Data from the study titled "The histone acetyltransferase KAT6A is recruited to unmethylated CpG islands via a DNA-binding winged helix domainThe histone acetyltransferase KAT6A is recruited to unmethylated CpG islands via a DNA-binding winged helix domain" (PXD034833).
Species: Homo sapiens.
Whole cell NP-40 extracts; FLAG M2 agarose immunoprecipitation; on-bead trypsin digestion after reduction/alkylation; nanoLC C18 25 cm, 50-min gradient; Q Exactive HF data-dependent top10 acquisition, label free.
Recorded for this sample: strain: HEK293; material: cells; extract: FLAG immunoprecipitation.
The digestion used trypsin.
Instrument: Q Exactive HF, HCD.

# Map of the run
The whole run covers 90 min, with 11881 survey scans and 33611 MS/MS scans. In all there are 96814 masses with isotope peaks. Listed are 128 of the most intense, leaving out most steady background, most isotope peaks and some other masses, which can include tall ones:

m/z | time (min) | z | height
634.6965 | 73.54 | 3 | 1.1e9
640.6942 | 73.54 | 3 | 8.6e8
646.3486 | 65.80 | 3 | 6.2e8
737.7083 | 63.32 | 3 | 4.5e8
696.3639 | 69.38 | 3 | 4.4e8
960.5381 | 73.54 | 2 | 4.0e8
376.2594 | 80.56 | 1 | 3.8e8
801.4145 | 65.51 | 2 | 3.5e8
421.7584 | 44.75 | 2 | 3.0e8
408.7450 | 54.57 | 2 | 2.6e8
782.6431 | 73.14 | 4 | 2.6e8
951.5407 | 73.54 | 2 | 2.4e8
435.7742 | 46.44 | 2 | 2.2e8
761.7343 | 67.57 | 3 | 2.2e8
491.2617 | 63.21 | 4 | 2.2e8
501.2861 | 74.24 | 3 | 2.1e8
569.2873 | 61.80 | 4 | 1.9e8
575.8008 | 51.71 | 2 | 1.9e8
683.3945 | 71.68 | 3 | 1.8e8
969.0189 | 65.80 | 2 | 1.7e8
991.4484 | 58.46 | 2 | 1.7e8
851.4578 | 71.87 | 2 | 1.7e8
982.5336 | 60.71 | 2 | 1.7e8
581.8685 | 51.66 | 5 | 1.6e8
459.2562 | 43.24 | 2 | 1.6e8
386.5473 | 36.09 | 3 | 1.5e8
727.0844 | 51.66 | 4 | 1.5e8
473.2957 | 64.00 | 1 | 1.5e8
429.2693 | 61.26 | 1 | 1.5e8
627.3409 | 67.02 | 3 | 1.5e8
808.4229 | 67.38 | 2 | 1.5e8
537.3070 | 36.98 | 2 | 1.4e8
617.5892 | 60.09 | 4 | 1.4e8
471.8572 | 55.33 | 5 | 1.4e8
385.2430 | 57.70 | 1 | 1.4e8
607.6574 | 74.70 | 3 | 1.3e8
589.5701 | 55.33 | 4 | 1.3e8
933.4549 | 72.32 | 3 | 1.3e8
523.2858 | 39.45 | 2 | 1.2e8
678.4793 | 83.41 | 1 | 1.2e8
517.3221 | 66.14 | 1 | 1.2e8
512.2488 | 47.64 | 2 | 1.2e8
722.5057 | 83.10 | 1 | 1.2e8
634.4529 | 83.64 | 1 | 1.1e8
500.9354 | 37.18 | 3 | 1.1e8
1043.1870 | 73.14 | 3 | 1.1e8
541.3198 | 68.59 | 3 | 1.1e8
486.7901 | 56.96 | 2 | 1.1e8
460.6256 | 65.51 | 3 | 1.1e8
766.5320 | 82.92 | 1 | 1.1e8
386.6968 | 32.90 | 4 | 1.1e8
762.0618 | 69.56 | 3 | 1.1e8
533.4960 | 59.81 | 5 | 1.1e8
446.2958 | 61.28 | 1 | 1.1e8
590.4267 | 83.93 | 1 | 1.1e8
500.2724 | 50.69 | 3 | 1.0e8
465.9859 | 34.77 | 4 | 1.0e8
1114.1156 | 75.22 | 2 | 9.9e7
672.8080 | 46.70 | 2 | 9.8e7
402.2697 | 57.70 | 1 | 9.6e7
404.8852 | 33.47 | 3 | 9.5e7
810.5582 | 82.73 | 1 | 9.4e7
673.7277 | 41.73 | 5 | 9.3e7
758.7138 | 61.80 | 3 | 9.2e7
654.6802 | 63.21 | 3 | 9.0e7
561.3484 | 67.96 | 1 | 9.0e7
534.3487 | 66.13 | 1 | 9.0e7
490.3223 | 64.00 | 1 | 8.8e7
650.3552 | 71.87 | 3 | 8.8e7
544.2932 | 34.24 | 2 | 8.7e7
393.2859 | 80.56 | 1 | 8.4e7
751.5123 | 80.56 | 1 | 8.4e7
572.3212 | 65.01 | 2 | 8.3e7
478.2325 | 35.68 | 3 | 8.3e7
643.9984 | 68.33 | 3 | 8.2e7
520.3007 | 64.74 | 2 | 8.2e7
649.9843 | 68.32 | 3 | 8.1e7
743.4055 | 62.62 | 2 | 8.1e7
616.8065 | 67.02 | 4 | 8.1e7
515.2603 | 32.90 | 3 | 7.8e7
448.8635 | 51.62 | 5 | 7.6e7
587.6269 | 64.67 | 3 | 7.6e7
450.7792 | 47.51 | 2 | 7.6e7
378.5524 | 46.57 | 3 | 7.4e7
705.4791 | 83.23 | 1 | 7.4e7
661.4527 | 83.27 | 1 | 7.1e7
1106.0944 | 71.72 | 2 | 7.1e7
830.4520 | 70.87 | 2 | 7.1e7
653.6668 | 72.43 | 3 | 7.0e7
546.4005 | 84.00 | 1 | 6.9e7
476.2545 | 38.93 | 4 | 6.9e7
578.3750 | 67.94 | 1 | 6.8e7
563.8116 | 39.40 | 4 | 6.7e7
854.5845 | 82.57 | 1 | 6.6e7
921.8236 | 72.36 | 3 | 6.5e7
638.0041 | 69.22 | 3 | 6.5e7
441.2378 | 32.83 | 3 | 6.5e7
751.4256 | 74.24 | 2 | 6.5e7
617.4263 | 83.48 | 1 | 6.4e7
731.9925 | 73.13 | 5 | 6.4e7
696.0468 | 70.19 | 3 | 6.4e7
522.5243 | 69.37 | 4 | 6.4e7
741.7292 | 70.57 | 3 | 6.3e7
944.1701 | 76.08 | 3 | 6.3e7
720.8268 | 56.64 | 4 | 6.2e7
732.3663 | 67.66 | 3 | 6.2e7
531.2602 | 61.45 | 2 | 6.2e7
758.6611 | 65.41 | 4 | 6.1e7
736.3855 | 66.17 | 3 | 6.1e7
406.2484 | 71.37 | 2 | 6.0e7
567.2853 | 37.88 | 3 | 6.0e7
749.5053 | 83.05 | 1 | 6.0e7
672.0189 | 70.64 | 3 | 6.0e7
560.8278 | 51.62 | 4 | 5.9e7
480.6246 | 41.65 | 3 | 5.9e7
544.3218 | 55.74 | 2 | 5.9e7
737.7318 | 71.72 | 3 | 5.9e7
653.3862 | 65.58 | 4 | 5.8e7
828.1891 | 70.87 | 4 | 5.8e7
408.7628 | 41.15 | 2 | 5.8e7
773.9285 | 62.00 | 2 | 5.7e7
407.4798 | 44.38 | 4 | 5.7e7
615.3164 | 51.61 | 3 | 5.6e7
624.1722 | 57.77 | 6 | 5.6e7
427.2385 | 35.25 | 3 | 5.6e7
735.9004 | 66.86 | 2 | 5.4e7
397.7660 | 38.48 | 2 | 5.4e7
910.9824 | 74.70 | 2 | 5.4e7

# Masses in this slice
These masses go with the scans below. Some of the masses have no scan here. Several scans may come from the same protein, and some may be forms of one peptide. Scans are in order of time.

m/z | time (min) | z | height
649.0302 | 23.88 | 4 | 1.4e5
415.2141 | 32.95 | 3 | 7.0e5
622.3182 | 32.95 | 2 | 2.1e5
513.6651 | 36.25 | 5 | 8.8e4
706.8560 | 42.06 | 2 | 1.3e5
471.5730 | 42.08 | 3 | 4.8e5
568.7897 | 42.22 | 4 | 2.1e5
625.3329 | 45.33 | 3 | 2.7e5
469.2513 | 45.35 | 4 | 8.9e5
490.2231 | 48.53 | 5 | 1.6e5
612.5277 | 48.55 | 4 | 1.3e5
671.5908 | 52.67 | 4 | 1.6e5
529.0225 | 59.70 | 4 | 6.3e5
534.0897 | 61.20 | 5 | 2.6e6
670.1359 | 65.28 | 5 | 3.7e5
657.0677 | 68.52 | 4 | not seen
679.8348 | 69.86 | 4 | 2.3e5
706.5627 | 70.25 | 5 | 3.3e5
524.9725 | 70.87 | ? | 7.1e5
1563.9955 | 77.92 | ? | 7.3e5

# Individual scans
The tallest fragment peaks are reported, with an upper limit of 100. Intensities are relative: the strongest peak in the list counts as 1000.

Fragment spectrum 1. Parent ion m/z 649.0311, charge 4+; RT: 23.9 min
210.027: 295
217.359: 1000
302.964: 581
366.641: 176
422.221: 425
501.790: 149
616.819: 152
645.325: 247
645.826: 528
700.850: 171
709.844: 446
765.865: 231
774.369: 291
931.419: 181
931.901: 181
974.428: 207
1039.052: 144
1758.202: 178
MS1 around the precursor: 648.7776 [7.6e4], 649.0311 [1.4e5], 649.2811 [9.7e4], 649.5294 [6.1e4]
Annotated peaks: -
Proposed peptides: no peptide assigned

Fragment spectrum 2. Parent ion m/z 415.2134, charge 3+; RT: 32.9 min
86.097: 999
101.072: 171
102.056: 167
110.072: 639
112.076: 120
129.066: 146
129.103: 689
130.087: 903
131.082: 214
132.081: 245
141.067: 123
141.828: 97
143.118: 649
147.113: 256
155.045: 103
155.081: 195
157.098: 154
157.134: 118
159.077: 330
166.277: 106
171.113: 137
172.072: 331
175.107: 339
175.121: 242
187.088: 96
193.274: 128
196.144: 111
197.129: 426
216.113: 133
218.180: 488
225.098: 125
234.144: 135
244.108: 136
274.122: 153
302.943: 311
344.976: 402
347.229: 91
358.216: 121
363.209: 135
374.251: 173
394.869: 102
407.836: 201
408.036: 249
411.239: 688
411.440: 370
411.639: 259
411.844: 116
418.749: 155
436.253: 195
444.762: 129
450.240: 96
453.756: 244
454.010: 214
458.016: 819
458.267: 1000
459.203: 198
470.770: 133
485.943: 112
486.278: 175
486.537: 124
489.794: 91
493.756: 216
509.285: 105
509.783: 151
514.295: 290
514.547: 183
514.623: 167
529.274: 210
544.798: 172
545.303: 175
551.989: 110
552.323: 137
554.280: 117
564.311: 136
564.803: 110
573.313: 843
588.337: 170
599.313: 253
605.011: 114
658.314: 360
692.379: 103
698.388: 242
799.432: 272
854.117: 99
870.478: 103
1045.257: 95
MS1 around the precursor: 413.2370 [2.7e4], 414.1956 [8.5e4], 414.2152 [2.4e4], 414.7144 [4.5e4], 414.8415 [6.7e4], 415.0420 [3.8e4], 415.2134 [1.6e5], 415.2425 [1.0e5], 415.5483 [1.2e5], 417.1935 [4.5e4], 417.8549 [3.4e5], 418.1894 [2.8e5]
Annotated peaks: 147.113 = y1, 234.144 = y2, 347.229 = y3, 599.313 = y5, 698.388 = y6, 799.432 = y7, 870.478 = y8, 129.103 = y1-H2O, 130.087 = y1-NH3, 175.107 = a2, 86.097 = immonium L/I, 110.072 = immonium H
Proposed peptides:
#1 TTGNATVDHLSK [near certain]
From: E3 ubiquitin-protein ligase RING1 (RING1, Q06587)

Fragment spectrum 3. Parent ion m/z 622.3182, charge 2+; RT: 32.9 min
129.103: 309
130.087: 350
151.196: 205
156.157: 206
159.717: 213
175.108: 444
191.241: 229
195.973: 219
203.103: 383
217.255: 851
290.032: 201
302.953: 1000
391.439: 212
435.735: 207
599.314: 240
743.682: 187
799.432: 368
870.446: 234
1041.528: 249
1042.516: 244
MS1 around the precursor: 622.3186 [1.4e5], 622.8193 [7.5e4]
Annotated peaks: 599.314 = y5, 799.432 = y7, 435.735 = y8²⁺, 1041.528 = y10, 203.103 = b2, 129.103 = y1-H2O, 130.087 = y1-NH3, 175.108 = a2
Proposed peptides:
#1 TTGNATVDHLSK [very likely]
From: E3 ubiquitin-protein ligase RING1 (RING1, Q06587)

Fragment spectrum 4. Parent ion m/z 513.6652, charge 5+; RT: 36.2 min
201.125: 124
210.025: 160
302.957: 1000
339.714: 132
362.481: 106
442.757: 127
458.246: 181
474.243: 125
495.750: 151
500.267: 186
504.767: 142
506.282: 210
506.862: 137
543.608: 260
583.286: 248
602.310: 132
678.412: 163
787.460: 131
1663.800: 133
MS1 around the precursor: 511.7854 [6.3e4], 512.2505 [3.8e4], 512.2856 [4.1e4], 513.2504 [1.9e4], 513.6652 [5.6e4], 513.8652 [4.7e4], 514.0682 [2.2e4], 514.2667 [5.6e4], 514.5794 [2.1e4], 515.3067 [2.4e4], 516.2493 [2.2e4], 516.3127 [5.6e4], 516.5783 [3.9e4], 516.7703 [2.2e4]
Annotated peaks: 678.412 = y6, 339.714 = y6²⁺, 583.286 = y10²⁺, 602.310 = b11²⁺, 543.608 = b15³⁺
Proposed peptides:
#1 KLEVDSHSLHGPVNDEESSTKKK [toss-up]
From: RE1-silencing transcription factor (REST, Q13127), if the peptide is right

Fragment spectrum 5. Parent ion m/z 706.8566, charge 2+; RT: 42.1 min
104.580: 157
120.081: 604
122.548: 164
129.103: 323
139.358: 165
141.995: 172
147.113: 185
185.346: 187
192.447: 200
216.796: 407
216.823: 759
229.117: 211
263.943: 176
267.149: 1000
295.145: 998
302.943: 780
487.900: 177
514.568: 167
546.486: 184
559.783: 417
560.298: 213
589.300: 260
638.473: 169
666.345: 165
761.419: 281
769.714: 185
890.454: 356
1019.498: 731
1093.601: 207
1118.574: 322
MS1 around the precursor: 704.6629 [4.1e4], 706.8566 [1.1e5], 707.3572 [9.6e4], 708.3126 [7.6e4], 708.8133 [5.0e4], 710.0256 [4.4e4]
Annotated peaks: 147.113 = y1, 761.419 = y7, 890.454 = y8, 1019.498 = y9, 1118.574 = y10, 559.783 = y10²⁺, 295.145 = b2, 129.103 = y1-H2O, 267.149 = a2, 229.117 = internal VE, 120.081 = immonium F
Proposed peptides:
#1 FFVEESAEKQAK [very likely]
From: RE1-silencing transcription factor (REST, Q13127)

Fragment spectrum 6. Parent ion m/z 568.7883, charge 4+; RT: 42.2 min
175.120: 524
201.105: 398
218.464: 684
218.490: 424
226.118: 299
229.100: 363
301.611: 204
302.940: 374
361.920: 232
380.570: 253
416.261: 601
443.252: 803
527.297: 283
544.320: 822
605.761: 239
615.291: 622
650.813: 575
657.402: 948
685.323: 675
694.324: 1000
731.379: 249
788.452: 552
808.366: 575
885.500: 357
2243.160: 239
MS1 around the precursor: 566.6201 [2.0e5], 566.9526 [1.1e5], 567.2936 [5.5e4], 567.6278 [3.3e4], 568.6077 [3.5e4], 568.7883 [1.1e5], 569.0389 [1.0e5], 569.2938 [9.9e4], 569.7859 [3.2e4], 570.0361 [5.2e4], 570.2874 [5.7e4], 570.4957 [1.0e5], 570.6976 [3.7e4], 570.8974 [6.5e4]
Annotated peaks: 175.120 = y1, 416.261 = y3, 544.320 = y4, 657.402 = y5, 788.452 = y6, 885.500 = y7, 443.252 = y7²⁺, 615.291 = b11²⁺, 650.813 = b12²⁺, 694.324 = b13²⁺, 808.366 = b15²⁺, 527.297 = y4-NH3, 685.323 = b13-H2O²⁺, 201.105 = internal PM-CO, 229.100 = internal PM
Proposed peptides:
#1 RKGKEDEGEEAASPMLQIQR [very likely]
From: Cytoplasmic dynein 1 heavy chain 1 (DYNC1H1, Q14204)

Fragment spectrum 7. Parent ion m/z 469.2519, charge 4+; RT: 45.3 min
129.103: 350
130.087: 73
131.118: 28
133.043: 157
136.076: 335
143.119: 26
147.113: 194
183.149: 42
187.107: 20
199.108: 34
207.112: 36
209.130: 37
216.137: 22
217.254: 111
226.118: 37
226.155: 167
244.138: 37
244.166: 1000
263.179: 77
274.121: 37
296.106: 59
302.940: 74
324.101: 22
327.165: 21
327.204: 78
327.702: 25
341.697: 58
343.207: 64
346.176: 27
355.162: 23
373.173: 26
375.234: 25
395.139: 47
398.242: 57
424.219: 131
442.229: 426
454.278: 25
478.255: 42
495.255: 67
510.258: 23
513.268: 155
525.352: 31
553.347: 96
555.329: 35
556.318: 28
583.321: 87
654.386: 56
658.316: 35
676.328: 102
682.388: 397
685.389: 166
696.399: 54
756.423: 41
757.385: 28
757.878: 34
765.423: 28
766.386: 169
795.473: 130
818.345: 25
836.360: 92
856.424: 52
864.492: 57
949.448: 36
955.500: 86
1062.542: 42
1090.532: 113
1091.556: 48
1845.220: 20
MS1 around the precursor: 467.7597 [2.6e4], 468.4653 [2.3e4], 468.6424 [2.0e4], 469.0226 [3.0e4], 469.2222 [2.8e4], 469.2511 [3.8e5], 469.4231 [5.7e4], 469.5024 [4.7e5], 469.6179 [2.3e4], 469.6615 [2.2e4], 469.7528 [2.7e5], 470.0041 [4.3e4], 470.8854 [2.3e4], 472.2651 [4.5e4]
Annotated peaks: 147.113 = y1, 244.166 = y2, 685.389 = y6, 756.423 = y7, 766.386 = y13²⁺, 187.107 = b2, 343.207 = b3, 553.347 = b5, 682.388 = b6, 341.697 = b6²⁺, 795.473 = b7, 398.242 = b7²⁺, 955.500 = b8, 478.255 = b8²⁺, 129.103 = y1-H2O, 130.087 = y1-NH3, 226.155 = y2-H2O, 757.385 = y13-H2O²⁺, 757.878 = y13-NH3²⁺, 525.352 = a5, 199.108 = internal PT, 244.138 = internal SR, 274.121 = internal LC(+57.02), 296.106 = internal C(+57.02)Y-CO, 324.101 = internal C(+57.02)Y, 327.204 = internal PTK, 395.139 = internal C(+57.02)YA, 442.229 = internal PTKD, 454.278 = internal SRPL, 133.043 = immonium C(cam), 136.076 = immonium Y
Proposed peptides:
#1 VSRPLELC(+57.02)YAPTKDPK [near certain]
From: E3 ubiquitin-protein ligase RING1 (RING1, Q06587)

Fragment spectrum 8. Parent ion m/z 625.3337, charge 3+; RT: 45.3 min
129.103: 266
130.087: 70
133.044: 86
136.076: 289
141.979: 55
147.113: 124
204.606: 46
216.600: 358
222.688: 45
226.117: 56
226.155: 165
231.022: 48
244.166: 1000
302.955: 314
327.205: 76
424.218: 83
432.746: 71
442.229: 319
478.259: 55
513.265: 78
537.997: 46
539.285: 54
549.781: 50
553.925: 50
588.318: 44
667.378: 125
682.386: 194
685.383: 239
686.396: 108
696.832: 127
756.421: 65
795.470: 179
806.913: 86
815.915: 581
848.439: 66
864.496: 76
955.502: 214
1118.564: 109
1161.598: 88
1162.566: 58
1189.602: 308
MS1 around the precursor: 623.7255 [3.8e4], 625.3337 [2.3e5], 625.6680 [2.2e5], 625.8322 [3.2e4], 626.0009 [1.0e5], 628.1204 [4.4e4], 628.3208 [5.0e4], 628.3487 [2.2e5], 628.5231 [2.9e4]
The same neutral mass as scan 7, in a different charge state and at about the same time. Recurring here: that scan's b6, b7, b8, b8²⁺, y1, y2, y6 and y7.
Annotated peaks: 147.113 = y1, 244.166 = y2, 685.383 = y6, 756.421 = y7, 682.386 = b6, 795.470 = b7, 955.502 = b8, 478.259 = b8²⁺, 1118.564 = b9, 1189.602 = b10, 815.915 = b14²⁺, 129.103 = y1-H2O, 130.087 = y1-NH3, 226.155 = y2-H2O, 667.378 = y6-H2O, 806.913 = b14-H2O²⁺, 327.205 = internal PTK, 442.229 = internal PTKD, 539.285 = internal PTKDP, 133.044 = immonium C(cam), 136.076 = immonium Y
Proposed peptides:
#1 VSRPLELC(+57.02)YAPTKDPK [very likely]
From: E3 ubiquitin-protein ligase RING1 (RING1, Q06587)

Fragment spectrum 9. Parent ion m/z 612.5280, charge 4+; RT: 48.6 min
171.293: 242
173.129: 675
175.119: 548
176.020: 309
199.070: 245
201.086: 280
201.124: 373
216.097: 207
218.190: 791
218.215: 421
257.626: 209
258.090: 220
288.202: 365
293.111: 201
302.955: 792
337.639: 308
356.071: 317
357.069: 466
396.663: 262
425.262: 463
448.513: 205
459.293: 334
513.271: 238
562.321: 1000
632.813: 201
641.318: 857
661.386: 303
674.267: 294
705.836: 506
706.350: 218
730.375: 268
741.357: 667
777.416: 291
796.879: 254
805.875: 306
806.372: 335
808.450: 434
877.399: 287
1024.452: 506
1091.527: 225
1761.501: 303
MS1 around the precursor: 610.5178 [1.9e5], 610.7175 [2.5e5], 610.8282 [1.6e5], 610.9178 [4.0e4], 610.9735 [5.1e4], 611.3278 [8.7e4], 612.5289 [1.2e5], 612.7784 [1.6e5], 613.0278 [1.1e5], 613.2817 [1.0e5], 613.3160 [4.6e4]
Annotated peaks: 175.119 = y1, 288.202 = y2, 425.262 = y3, 562.321 = y4, 661.386 = y5, 808.450 = y6, 641.318 = y10²⁺, 705.836 = y11²⁺, 741.357 = y12²⁺, 805.875 = y13²⁺, 674.267 = b5, 337.639 = b5²⁺, 632.813 = y10-NH3²⁺, 796.879 = y13-H2O²⁺, 201.086 = internal EA, 258.090 = internal PC(+57.02), 293.111 = internal YE, 806.372 = y13²⁺ isotope
Proposed peptides:
#1 C(+57.02)KPC(+57.02)QYEAESEEQFVHHIR [near certain]
From: RE1-silencing transcription factor (REST, Q13127)

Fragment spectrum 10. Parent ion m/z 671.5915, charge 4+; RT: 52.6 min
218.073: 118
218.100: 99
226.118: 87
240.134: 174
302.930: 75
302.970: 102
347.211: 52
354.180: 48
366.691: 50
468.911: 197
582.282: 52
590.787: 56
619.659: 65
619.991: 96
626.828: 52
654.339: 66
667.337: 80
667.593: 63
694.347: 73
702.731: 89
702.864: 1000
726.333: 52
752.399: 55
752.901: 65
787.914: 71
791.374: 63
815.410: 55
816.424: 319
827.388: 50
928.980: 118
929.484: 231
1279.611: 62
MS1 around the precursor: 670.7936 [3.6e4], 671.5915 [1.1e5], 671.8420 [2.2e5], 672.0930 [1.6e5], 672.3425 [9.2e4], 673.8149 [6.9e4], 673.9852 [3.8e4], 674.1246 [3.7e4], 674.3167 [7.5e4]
Annotated peaks: 366.691 = y6²⁺, 654.339 = y11²⁺, 702.864 = y12²⁺, 468.911 = y12³⁺, 752.399 = y13²⁺, 787.914 = y14²⁺, 816.424 = y15²⁺, 928.980 = y17²⁺, 619.659 = y17³⁺, 815.410 = y22³⁺, 240.134 = b2, 354.180 = b3, 726.333 = b6, 827.388 = b7, 590.787 = b11²⁺, 1279.611 = b12, 694.347 = y12-NH3²⁺, 667.337 = p-NH3⁴⁺, 226.118 = internal PQ, 619.991 = y17³⁺ isotope, 667.593 = p-NH3⁴⁺ isotope, 752.901 = y13²⁺ isotope, 929.484 = y17²⁺ isotope
Proposed peptides:
#1 (-17.03)-QKNDEKTPQGAVPAYLLDREGQSR [very likely]
From: Ribosome biogenesis protein NSA2 homolog (NSA2, O95478)

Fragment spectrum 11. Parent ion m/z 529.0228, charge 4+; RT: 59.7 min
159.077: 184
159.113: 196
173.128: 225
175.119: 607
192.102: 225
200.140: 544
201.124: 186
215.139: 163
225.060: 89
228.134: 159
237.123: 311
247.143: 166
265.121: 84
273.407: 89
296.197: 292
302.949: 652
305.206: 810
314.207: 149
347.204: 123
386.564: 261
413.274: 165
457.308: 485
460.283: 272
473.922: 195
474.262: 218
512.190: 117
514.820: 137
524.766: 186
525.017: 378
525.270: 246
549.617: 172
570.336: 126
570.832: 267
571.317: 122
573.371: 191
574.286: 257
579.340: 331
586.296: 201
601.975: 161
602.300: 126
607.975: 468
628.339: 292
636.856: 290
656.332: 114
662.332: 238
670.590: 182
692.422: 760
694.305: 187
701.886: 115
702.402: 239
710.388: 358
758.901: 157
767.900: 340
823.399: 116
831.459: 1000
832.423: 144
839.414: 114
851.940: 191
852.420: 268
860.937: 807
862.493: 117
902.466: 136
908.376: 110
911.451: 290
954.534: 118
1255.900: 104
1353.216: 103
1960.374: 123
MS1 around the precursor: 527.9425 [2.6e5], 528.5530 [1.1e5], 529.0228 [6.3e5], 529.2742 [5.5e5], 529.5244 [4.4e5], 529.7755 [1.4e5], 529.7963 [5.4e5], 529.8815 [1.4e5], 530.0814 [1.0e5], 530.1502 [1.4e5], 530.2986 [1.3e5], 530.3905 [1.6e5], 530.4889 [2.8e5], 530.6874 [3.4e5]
Annotated peaks: 175.119 = y1, 457.308 = y7²⁺, 305.206 = y7³⁺, 514.820 = y8²⁺, 579.340 = y9²⁺, 386.564 = y9³⁺, 636.856 = y10²⁺, 710.388 = y11²⁺, 473.922 = y11³⁺, 767.900 = y12²⁺, 832.423 = y13²⁺, 860.937 = y14²⁺, 574.286 = y14³⁺, 911.451 = y15²⁺, 607.975 = y15³⁺, 662.332 = y16³⁺, 694.305 = b6, 570.336 = y9-H2O²⁺, 570.832 = y9-NH3²⁺, 628.339 = y10-NH3²⁺, 701.886 = y11-NH3²⁺, 758.901 = y12-H2O²⁺, 851.940 = y14-H2O²⁺, 852.420 = y14-NH3²⁺, 902.466 = y15-H2O²⁺, 524.766 = p-NH3⁴⁺, 159.077 = internal TG, 173.128 = internal TV-CO, 201.124 = internal TV, 296.197 = internal TVL-H2O, 314.207 = internal TVL, 525.017 = p-NH3⁴⁺ isotope, 525.270 = p-NH3⁴⁺ 2nd isotope
Proposed peptides:
#1 KYTGEDFDEDLRTVLRR [near certain]
From: Cytoplasmic dynein 1 heavy chain 1 (DYNC1H1, Q14204)

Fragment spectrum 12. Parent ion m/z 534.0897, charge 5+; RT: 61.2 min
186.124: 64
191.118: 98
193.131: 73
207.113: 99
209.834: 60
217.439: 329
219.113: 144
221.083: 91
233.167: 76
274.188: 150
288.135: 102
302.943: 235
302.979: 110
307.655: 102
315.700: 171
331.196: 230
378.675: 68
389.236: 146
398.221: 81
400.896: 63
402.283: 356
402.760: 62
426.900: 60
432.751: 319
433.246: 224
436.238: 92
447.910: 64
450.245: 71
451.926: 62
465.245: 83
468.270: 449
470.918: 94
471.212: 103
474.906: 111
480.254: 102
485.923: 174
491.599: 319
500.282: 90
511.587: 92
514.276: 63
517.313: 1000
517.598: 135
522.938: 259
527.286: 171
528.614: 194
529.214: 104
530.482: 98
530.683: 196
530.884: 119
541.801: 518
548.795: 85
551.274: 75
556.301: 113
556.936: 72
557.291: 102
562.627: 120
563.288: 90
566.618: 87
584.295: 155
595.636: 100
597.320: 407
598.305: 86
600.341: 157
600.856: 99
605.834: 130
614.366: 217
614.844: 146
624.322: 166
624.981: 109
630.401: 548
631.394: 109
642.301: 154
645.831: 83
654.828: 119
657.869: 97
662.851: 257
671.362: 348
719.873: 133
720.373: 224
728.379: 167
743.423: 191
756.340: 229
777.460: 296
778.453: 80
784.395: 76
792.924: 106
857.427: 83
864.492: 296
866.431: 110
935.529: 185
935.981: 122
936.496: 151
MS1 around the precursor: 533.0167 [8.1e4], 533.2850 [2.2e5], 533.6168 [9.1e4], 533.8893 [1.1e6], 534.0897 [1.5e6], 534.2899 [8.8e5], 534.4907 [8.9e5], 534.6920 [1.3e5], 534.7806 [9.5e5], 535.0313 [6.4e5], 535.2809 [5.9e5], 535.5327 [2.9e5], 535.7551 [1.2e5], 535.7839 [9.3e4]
Annotated peaks: 274.188 = y2, 402.283 = y3, 517.313 = y4, 630.401 = y5, 315.700 = y5²⁺, 777.460 = y6, 389.236 = y6²⁺, 864.492 = y7, 432.751 = y7²⁺, 935.529 = y8, 468.270 = y8²⁺, 541.801 = y9²⁺, 792.924 = b13²⁺, 193.131 = y3-NH3²⁺, 500.282 = y4-NH3, 784.395 = b13-NH3²⁺, 857.427 = b14-H2O²⁺, 530.482 = p-H2O⁵⁺, 530.683 = p-NH3⁵⁺, 530.884 = p-NH3⁵⁺ isotope
Proposed peptides:
#1 TQEREQIMVLNNKFASFIDKVR [very likely]
From: Keratin, type II cytoskeletal 1b (KRT77, Q7Z794) (or a close relative), a common contaminant

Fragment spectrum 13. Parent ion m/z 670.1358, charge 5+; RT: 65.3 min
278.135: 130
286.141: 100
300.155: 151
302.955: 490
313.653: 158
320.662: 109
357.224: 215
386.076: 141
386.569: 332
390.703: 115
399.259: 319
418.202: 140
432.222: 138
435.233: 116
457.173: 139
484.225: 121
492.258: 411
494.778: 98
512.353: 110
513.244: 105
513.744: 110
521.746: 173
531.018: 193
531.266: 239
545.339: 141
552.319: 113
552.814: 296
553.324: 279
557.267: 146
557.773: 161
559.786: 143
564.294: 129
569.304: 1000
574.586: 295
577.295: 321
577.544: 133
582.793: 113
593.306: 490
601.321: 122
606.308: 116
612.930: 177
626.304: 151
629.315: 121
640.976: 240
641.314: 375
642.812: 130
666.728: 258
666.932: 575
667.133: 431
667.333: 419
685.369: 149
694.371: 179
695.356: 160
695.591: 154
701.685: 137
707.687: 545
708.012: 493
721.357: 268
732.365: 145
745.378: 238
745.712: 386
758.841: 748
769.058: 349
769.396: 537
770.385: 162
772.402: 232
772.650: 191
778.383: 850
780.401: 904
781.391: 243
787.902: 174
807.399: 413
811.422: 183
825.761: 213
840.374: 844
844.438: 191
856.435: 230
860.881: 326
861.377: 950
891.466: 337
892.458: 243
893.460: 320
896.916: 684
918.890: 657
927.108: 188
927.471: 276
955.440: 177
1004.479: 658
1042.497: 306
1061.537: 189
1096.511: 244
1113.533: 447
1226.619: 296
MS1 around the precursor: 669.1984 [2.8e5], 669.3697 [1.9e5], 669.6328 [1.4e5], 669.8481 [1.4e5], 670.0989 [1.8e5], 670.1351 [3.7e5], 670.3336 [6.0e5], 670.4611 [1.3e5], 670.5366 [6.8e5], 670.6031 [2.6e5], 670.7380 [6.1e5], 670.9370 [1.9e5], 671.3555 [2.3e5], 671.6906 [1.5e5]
Annotated peaks: 418.202 = y3, 278.135 = y4²⁺, 626.304 = y5, 313.653 = y5²⁺, 758.841 = y12²⁺, 840.374 = y13²⁺, 896.916 = y14²⁺, 640.976 = y15³⁺, 1004.479 = y16²⁺, 707.687 = y17³⁺, 745.378 = y18³⁺, 769.058 = y19³⁺, 807.399 = y20³⁺, 357.224 = b3, 569.304 = b5, 780.401 = b7, 390.703 = b7²⁺, 927.471 = b8, 1042.497 = b9, 521.746 = b9²⁺, 1113.533 = b10, 557.267 = b10²⁺, 1226.619 = b11, 1096.511 = b10-NH3, 769.396 = b14-NH3²⁺, 666.728 = p-NH3⁵⁺, 300.155 = internal DAL, 557.773 = b10²⁺ isotope, 641.314 = y15³⁺ isotope, 666.932 = p-NH3⁵⁺ isotope, 667.133 = p-NH3⁵⁺ 2nd isotope, 667.333 = p-NH3⁵⁺ 3rd isotope, 745.712 = y18³⁺ isotope
Proposed peptides:
#1 SLRPDPNFDALISKIYPSREEYEAHQDR [very likely]
#2 SLRPDPNFDALISKIYPSRDEYEAHQER [long shot]
Different peptides fit this precursor.
From: E3 ubiquitin-protein ligase RING1 (RING1, Q06587)

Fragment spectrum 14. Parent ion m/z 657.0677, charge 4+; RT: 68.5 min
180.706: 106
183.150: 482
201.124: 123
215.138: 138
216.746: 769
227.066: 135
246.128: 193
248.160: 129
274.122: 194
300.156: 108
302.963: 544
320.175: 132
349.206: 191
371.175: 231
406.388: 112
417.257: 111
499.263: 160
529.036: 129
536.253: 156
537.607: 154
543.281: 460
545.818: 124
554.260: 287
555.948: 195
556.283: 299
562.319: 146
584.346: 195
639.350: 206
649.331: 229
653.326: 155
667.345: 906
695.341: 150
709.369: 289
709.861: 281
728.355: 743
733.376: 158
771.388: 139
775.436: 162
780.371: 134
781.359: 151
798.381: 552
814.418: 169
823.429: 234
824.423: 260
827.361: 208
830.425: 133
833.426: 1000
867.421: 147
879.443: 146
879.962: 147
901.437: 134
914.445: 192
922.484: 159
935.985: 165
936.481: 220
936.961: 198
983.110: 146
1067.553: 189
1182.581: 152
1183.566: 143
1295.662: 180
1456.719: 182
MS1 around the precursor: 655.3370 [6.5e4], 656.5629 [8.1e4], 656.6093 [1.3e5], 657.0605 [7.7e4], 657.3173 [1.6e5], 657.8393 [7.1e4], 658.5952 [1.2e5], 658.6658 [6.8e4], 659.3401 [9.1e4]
Annotated peaks: 248.160 = y2, 349.206 = y3, 695.341 = y6, 823.429 = y7, 1067.553 = y9, 1182.581 = y10, 1295.662 = y11, 728.355 = y12²⁺, 833.426 = y14²⁺, 555.948 = y14³⁺, 201.124 = b2, 554.260 = b5, 667.345 = b6, 798.381 = b7, 824.423 = y14-H2O²⁺, 320.175 = b3-H2O, 536.253 = b5-H2O, 649.331 = b6-H2O, 780.371 = b7-H2O, 639.350 = a6, 246.128 = internal IC(+57.02)-CO, 274.122 = internal IC(+57.02), 371.175 = internal C(+57.02)PI, 556.283 = y14³⁺ isotope
Proposed peptides:
#1 SLHSELMC(+57.02)PIC(+57.02)LDMLKNTMTTK picked at isotope +2 [near certain]
From: E3 ubiquitin-protein ligase RING1 (RING1, Q06587) (or a close relative)

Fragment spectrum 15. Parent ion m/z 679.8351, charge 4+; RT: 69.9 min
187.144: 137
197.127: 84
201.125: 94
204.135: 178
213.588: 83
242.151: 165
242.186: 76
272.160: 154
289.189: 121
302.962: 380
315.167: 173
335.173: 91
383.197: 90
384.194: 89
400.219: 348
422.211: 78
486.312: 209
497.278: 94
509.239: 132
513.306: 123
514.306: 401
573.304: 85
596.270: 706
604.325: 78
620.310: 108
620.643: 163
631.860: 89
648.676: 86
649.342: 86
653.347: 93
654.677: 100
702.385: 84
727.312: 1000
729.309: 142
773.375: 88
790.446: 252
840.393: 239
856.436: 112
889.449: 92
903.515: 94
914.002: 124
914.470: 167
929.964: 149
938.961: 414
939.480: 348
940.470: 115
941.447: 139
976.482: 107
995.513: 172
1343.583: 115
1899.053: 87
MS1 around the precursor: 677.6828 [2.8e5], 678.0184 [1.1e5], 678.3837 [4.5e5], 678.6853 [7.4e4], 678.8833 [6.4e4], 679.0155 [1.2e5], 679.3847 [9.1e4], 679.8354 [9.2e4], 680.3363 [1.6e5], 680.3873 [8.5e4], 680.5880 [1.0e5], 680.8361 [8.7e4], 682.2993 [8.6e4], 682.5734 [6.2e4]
Annotated peaks: 204.135 = y2, 335.173 = y3, 422.211 = y4, 509.239 = y5, 596.270 = y6, 727.312 = y7, 840.393 = y8, 941.447 = y9, 1343.583 = y13, 315.167 = b3, 889.449 = b8, 938.961 = b17²⁺, 995.513 = b18²⁺, 929.964 = b17-H2O²⁺, 242.186 = internal KL
Proposed peptides:
#1 GKEVDNFVDKLKSEGETIMSSSMGK [very likely]
From: Coatomer subunit delta (ARCN1, P48444)

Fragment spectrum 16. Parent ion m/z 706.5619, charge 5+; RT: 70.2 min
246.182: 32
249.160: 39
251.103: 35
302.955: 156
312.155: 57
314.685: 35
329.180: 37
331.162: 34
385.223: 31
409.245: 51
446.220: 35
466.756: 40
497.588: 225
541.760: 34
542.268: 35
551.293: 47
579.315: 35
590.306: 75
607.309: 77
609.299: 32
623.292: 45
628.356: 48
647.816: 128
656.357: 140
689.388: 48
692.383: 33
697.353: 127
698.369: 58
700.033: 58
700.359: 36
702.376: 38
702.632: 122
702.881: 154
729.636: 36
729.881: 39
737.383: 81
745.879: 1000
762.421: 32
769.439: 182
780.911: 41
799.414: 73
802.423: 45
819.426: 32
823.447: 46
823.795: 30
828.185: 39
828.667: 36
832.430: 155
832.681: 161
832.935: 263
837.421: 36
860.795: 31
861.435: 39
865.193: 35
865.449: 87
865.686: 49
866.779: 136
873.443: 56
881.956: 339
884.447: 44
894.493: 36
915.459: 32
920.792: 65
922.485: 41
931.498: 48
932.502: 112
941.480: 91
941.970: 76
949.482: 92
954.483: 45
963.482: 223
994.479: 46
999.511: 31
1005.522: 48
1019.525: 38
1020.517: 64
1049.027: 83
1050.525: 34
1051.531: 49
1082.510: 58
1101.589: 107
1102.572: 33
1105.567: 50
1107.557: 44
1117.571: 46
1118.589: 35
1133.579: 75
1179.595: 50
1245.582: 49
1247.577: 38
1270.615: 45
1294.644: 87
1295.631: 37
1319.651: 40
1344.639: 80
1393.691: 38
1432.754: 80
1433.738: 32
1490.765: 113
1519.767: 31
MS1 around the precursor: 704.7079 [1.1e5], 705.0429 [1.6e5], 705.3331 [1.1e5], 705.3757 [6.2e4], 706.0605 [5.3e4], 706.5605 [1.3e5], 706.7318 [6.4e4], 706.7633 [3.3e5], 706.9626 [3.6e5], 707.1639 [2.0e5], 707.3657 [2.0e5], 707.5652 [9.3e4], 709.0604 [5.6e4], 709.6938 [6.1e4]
Annotated peaks: 246.182 = y2, 409.245 = y3, 922.485 = y7, 1051.531 = y8, 1179.595 = y9, 590.306 = y9²⁺, 1294.644 = y10, 647.816 = y10²⁺, 1393.691 = y11, 697.353 = y11²⁺, 1490.765 = y12, 745.879 = y12²⁺, 497.588 = y12³⁺, 802.423 = y13²⁺, 941.480 = y15²⁺, 1005.522 = y16²⁺, 1049.027 = y17²⁺, 1105.567 = y18²⁺, 737.383 = y18³⁺, 799.414 = y19³⁺, 837.421 = y20³⁺, 920.792 = y22³⁺, 446.220 = b4, 656.357 = b6, 769.439 = b7, 385.223 = b7²⁺, 932.502 = b8, 466.756 = b8²⁺, 1019.525 = b9, 1133.579 = b10, 1319.651 = b11, 1432.754 = b12, 1519.767 = b13, 881.956 = b15²⁺, 963.482 = b16²⁺, 873.443 = b15-NH3²⁺, 954.483 = b16-H2O²⁺, 1295.631 = b22-NH3²⁺, 251.103 = internal YS, 312.155 = internal PVD, 331.162 = internal SKD
Proposed peptides:
#1 AMSRPILYSNWLSKDYIPVDQEELRDYVK [near certain]
From: Cytoplasmic dynein 1 heavy chain 1 (DYNC1H1, Q14204)

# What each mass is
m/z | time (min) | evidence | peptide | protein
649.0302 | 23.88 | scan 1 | not assigned | -
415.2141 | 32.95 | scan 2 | TTGNATVDHLSK | RING1
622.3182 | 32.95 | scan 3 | TTGNATVDHLSK | RING1
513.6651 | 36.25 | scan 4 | KLEVDSHSLHGPVNDEESSTKKK (uncertain) | REST, if the peptide is right
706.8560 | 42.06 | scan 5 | FFVEESAEKQAK | REST
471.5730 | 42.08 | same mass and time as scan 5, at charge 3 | FFVEESAEKQAK | REST
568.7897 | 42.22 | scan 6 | RKGKEDEGEEAASPMLQIQR | DYNC1H1
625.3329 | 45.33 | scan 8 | VSRPLELC(+57.02)YAPTKDPK | RING1
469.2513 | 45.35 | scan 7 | VSRPLELC(+57.02)YAPTKDPK | RING1
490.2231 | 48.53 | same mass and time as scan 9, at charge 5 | C(+57.02)KPC(+57.02)QYEAESEEQFVHHIR | REST
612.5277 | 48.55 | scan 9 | C(+57.02)KPC(+57.02)QYEAESEEQFVHHIR | REST
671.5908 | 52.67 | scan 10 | (-17.03)-QKNDEKTPQGAVPAYLLDREGQSR | NSA2
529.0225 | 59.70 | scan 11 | KYTGEDFDEDLRTVLRR | DYNC1H1
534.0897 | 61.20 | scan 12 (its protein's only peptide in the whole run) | TQEREQIMVLNNKFASFIDKVR | KRT77 (or a close relative), a contaminant (rests on one peptide)
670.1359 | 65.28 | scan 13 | SLRPDPNFDALISKIYPSREEYEAHQDR | RING1
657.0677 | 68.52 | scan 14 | SLHSELMC(+57.02)PIC(+57.02)LDMLKNTMTTK picked at isotope +2 | RING1 (or a close relative)
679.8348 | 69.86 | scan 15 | GKEVDNFVDKLKSEGETIMSSSMGK | ARCN1
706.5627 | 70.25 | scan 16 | AMSRPILYSNWLSKDYIPVDQEELRDYVK | DYNC1H1
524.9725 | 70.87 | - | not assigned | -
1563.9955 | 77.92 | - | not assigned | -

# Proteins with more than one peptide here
- Scans 2, 3, 7, 8, 13 and 14: 4 peptides of E3 ubiquitin-protein ligase RING1 (RING1, Q06587). These scans cover residues 41-62, 96-123, 286-297 and 391-406 of its 406 residues. 1 of the peptides could also come from a close relative.
- Scans 5 and 9: 2 peptides of RE1-silencing transcription factor (REST, Q13127). These scans cover residues 161-179 and 186-197 of its 1097 residues. Scan 4 may belong here too.
- Scans 6, 11 and 16: 3 peptides of Cytoplasmic dynein 1 heavy chain 1 (DYNC1H1, Q14204). These scans cover residues 2398-2417, 2866-2894 and 2966-2982 of its 4646 residues.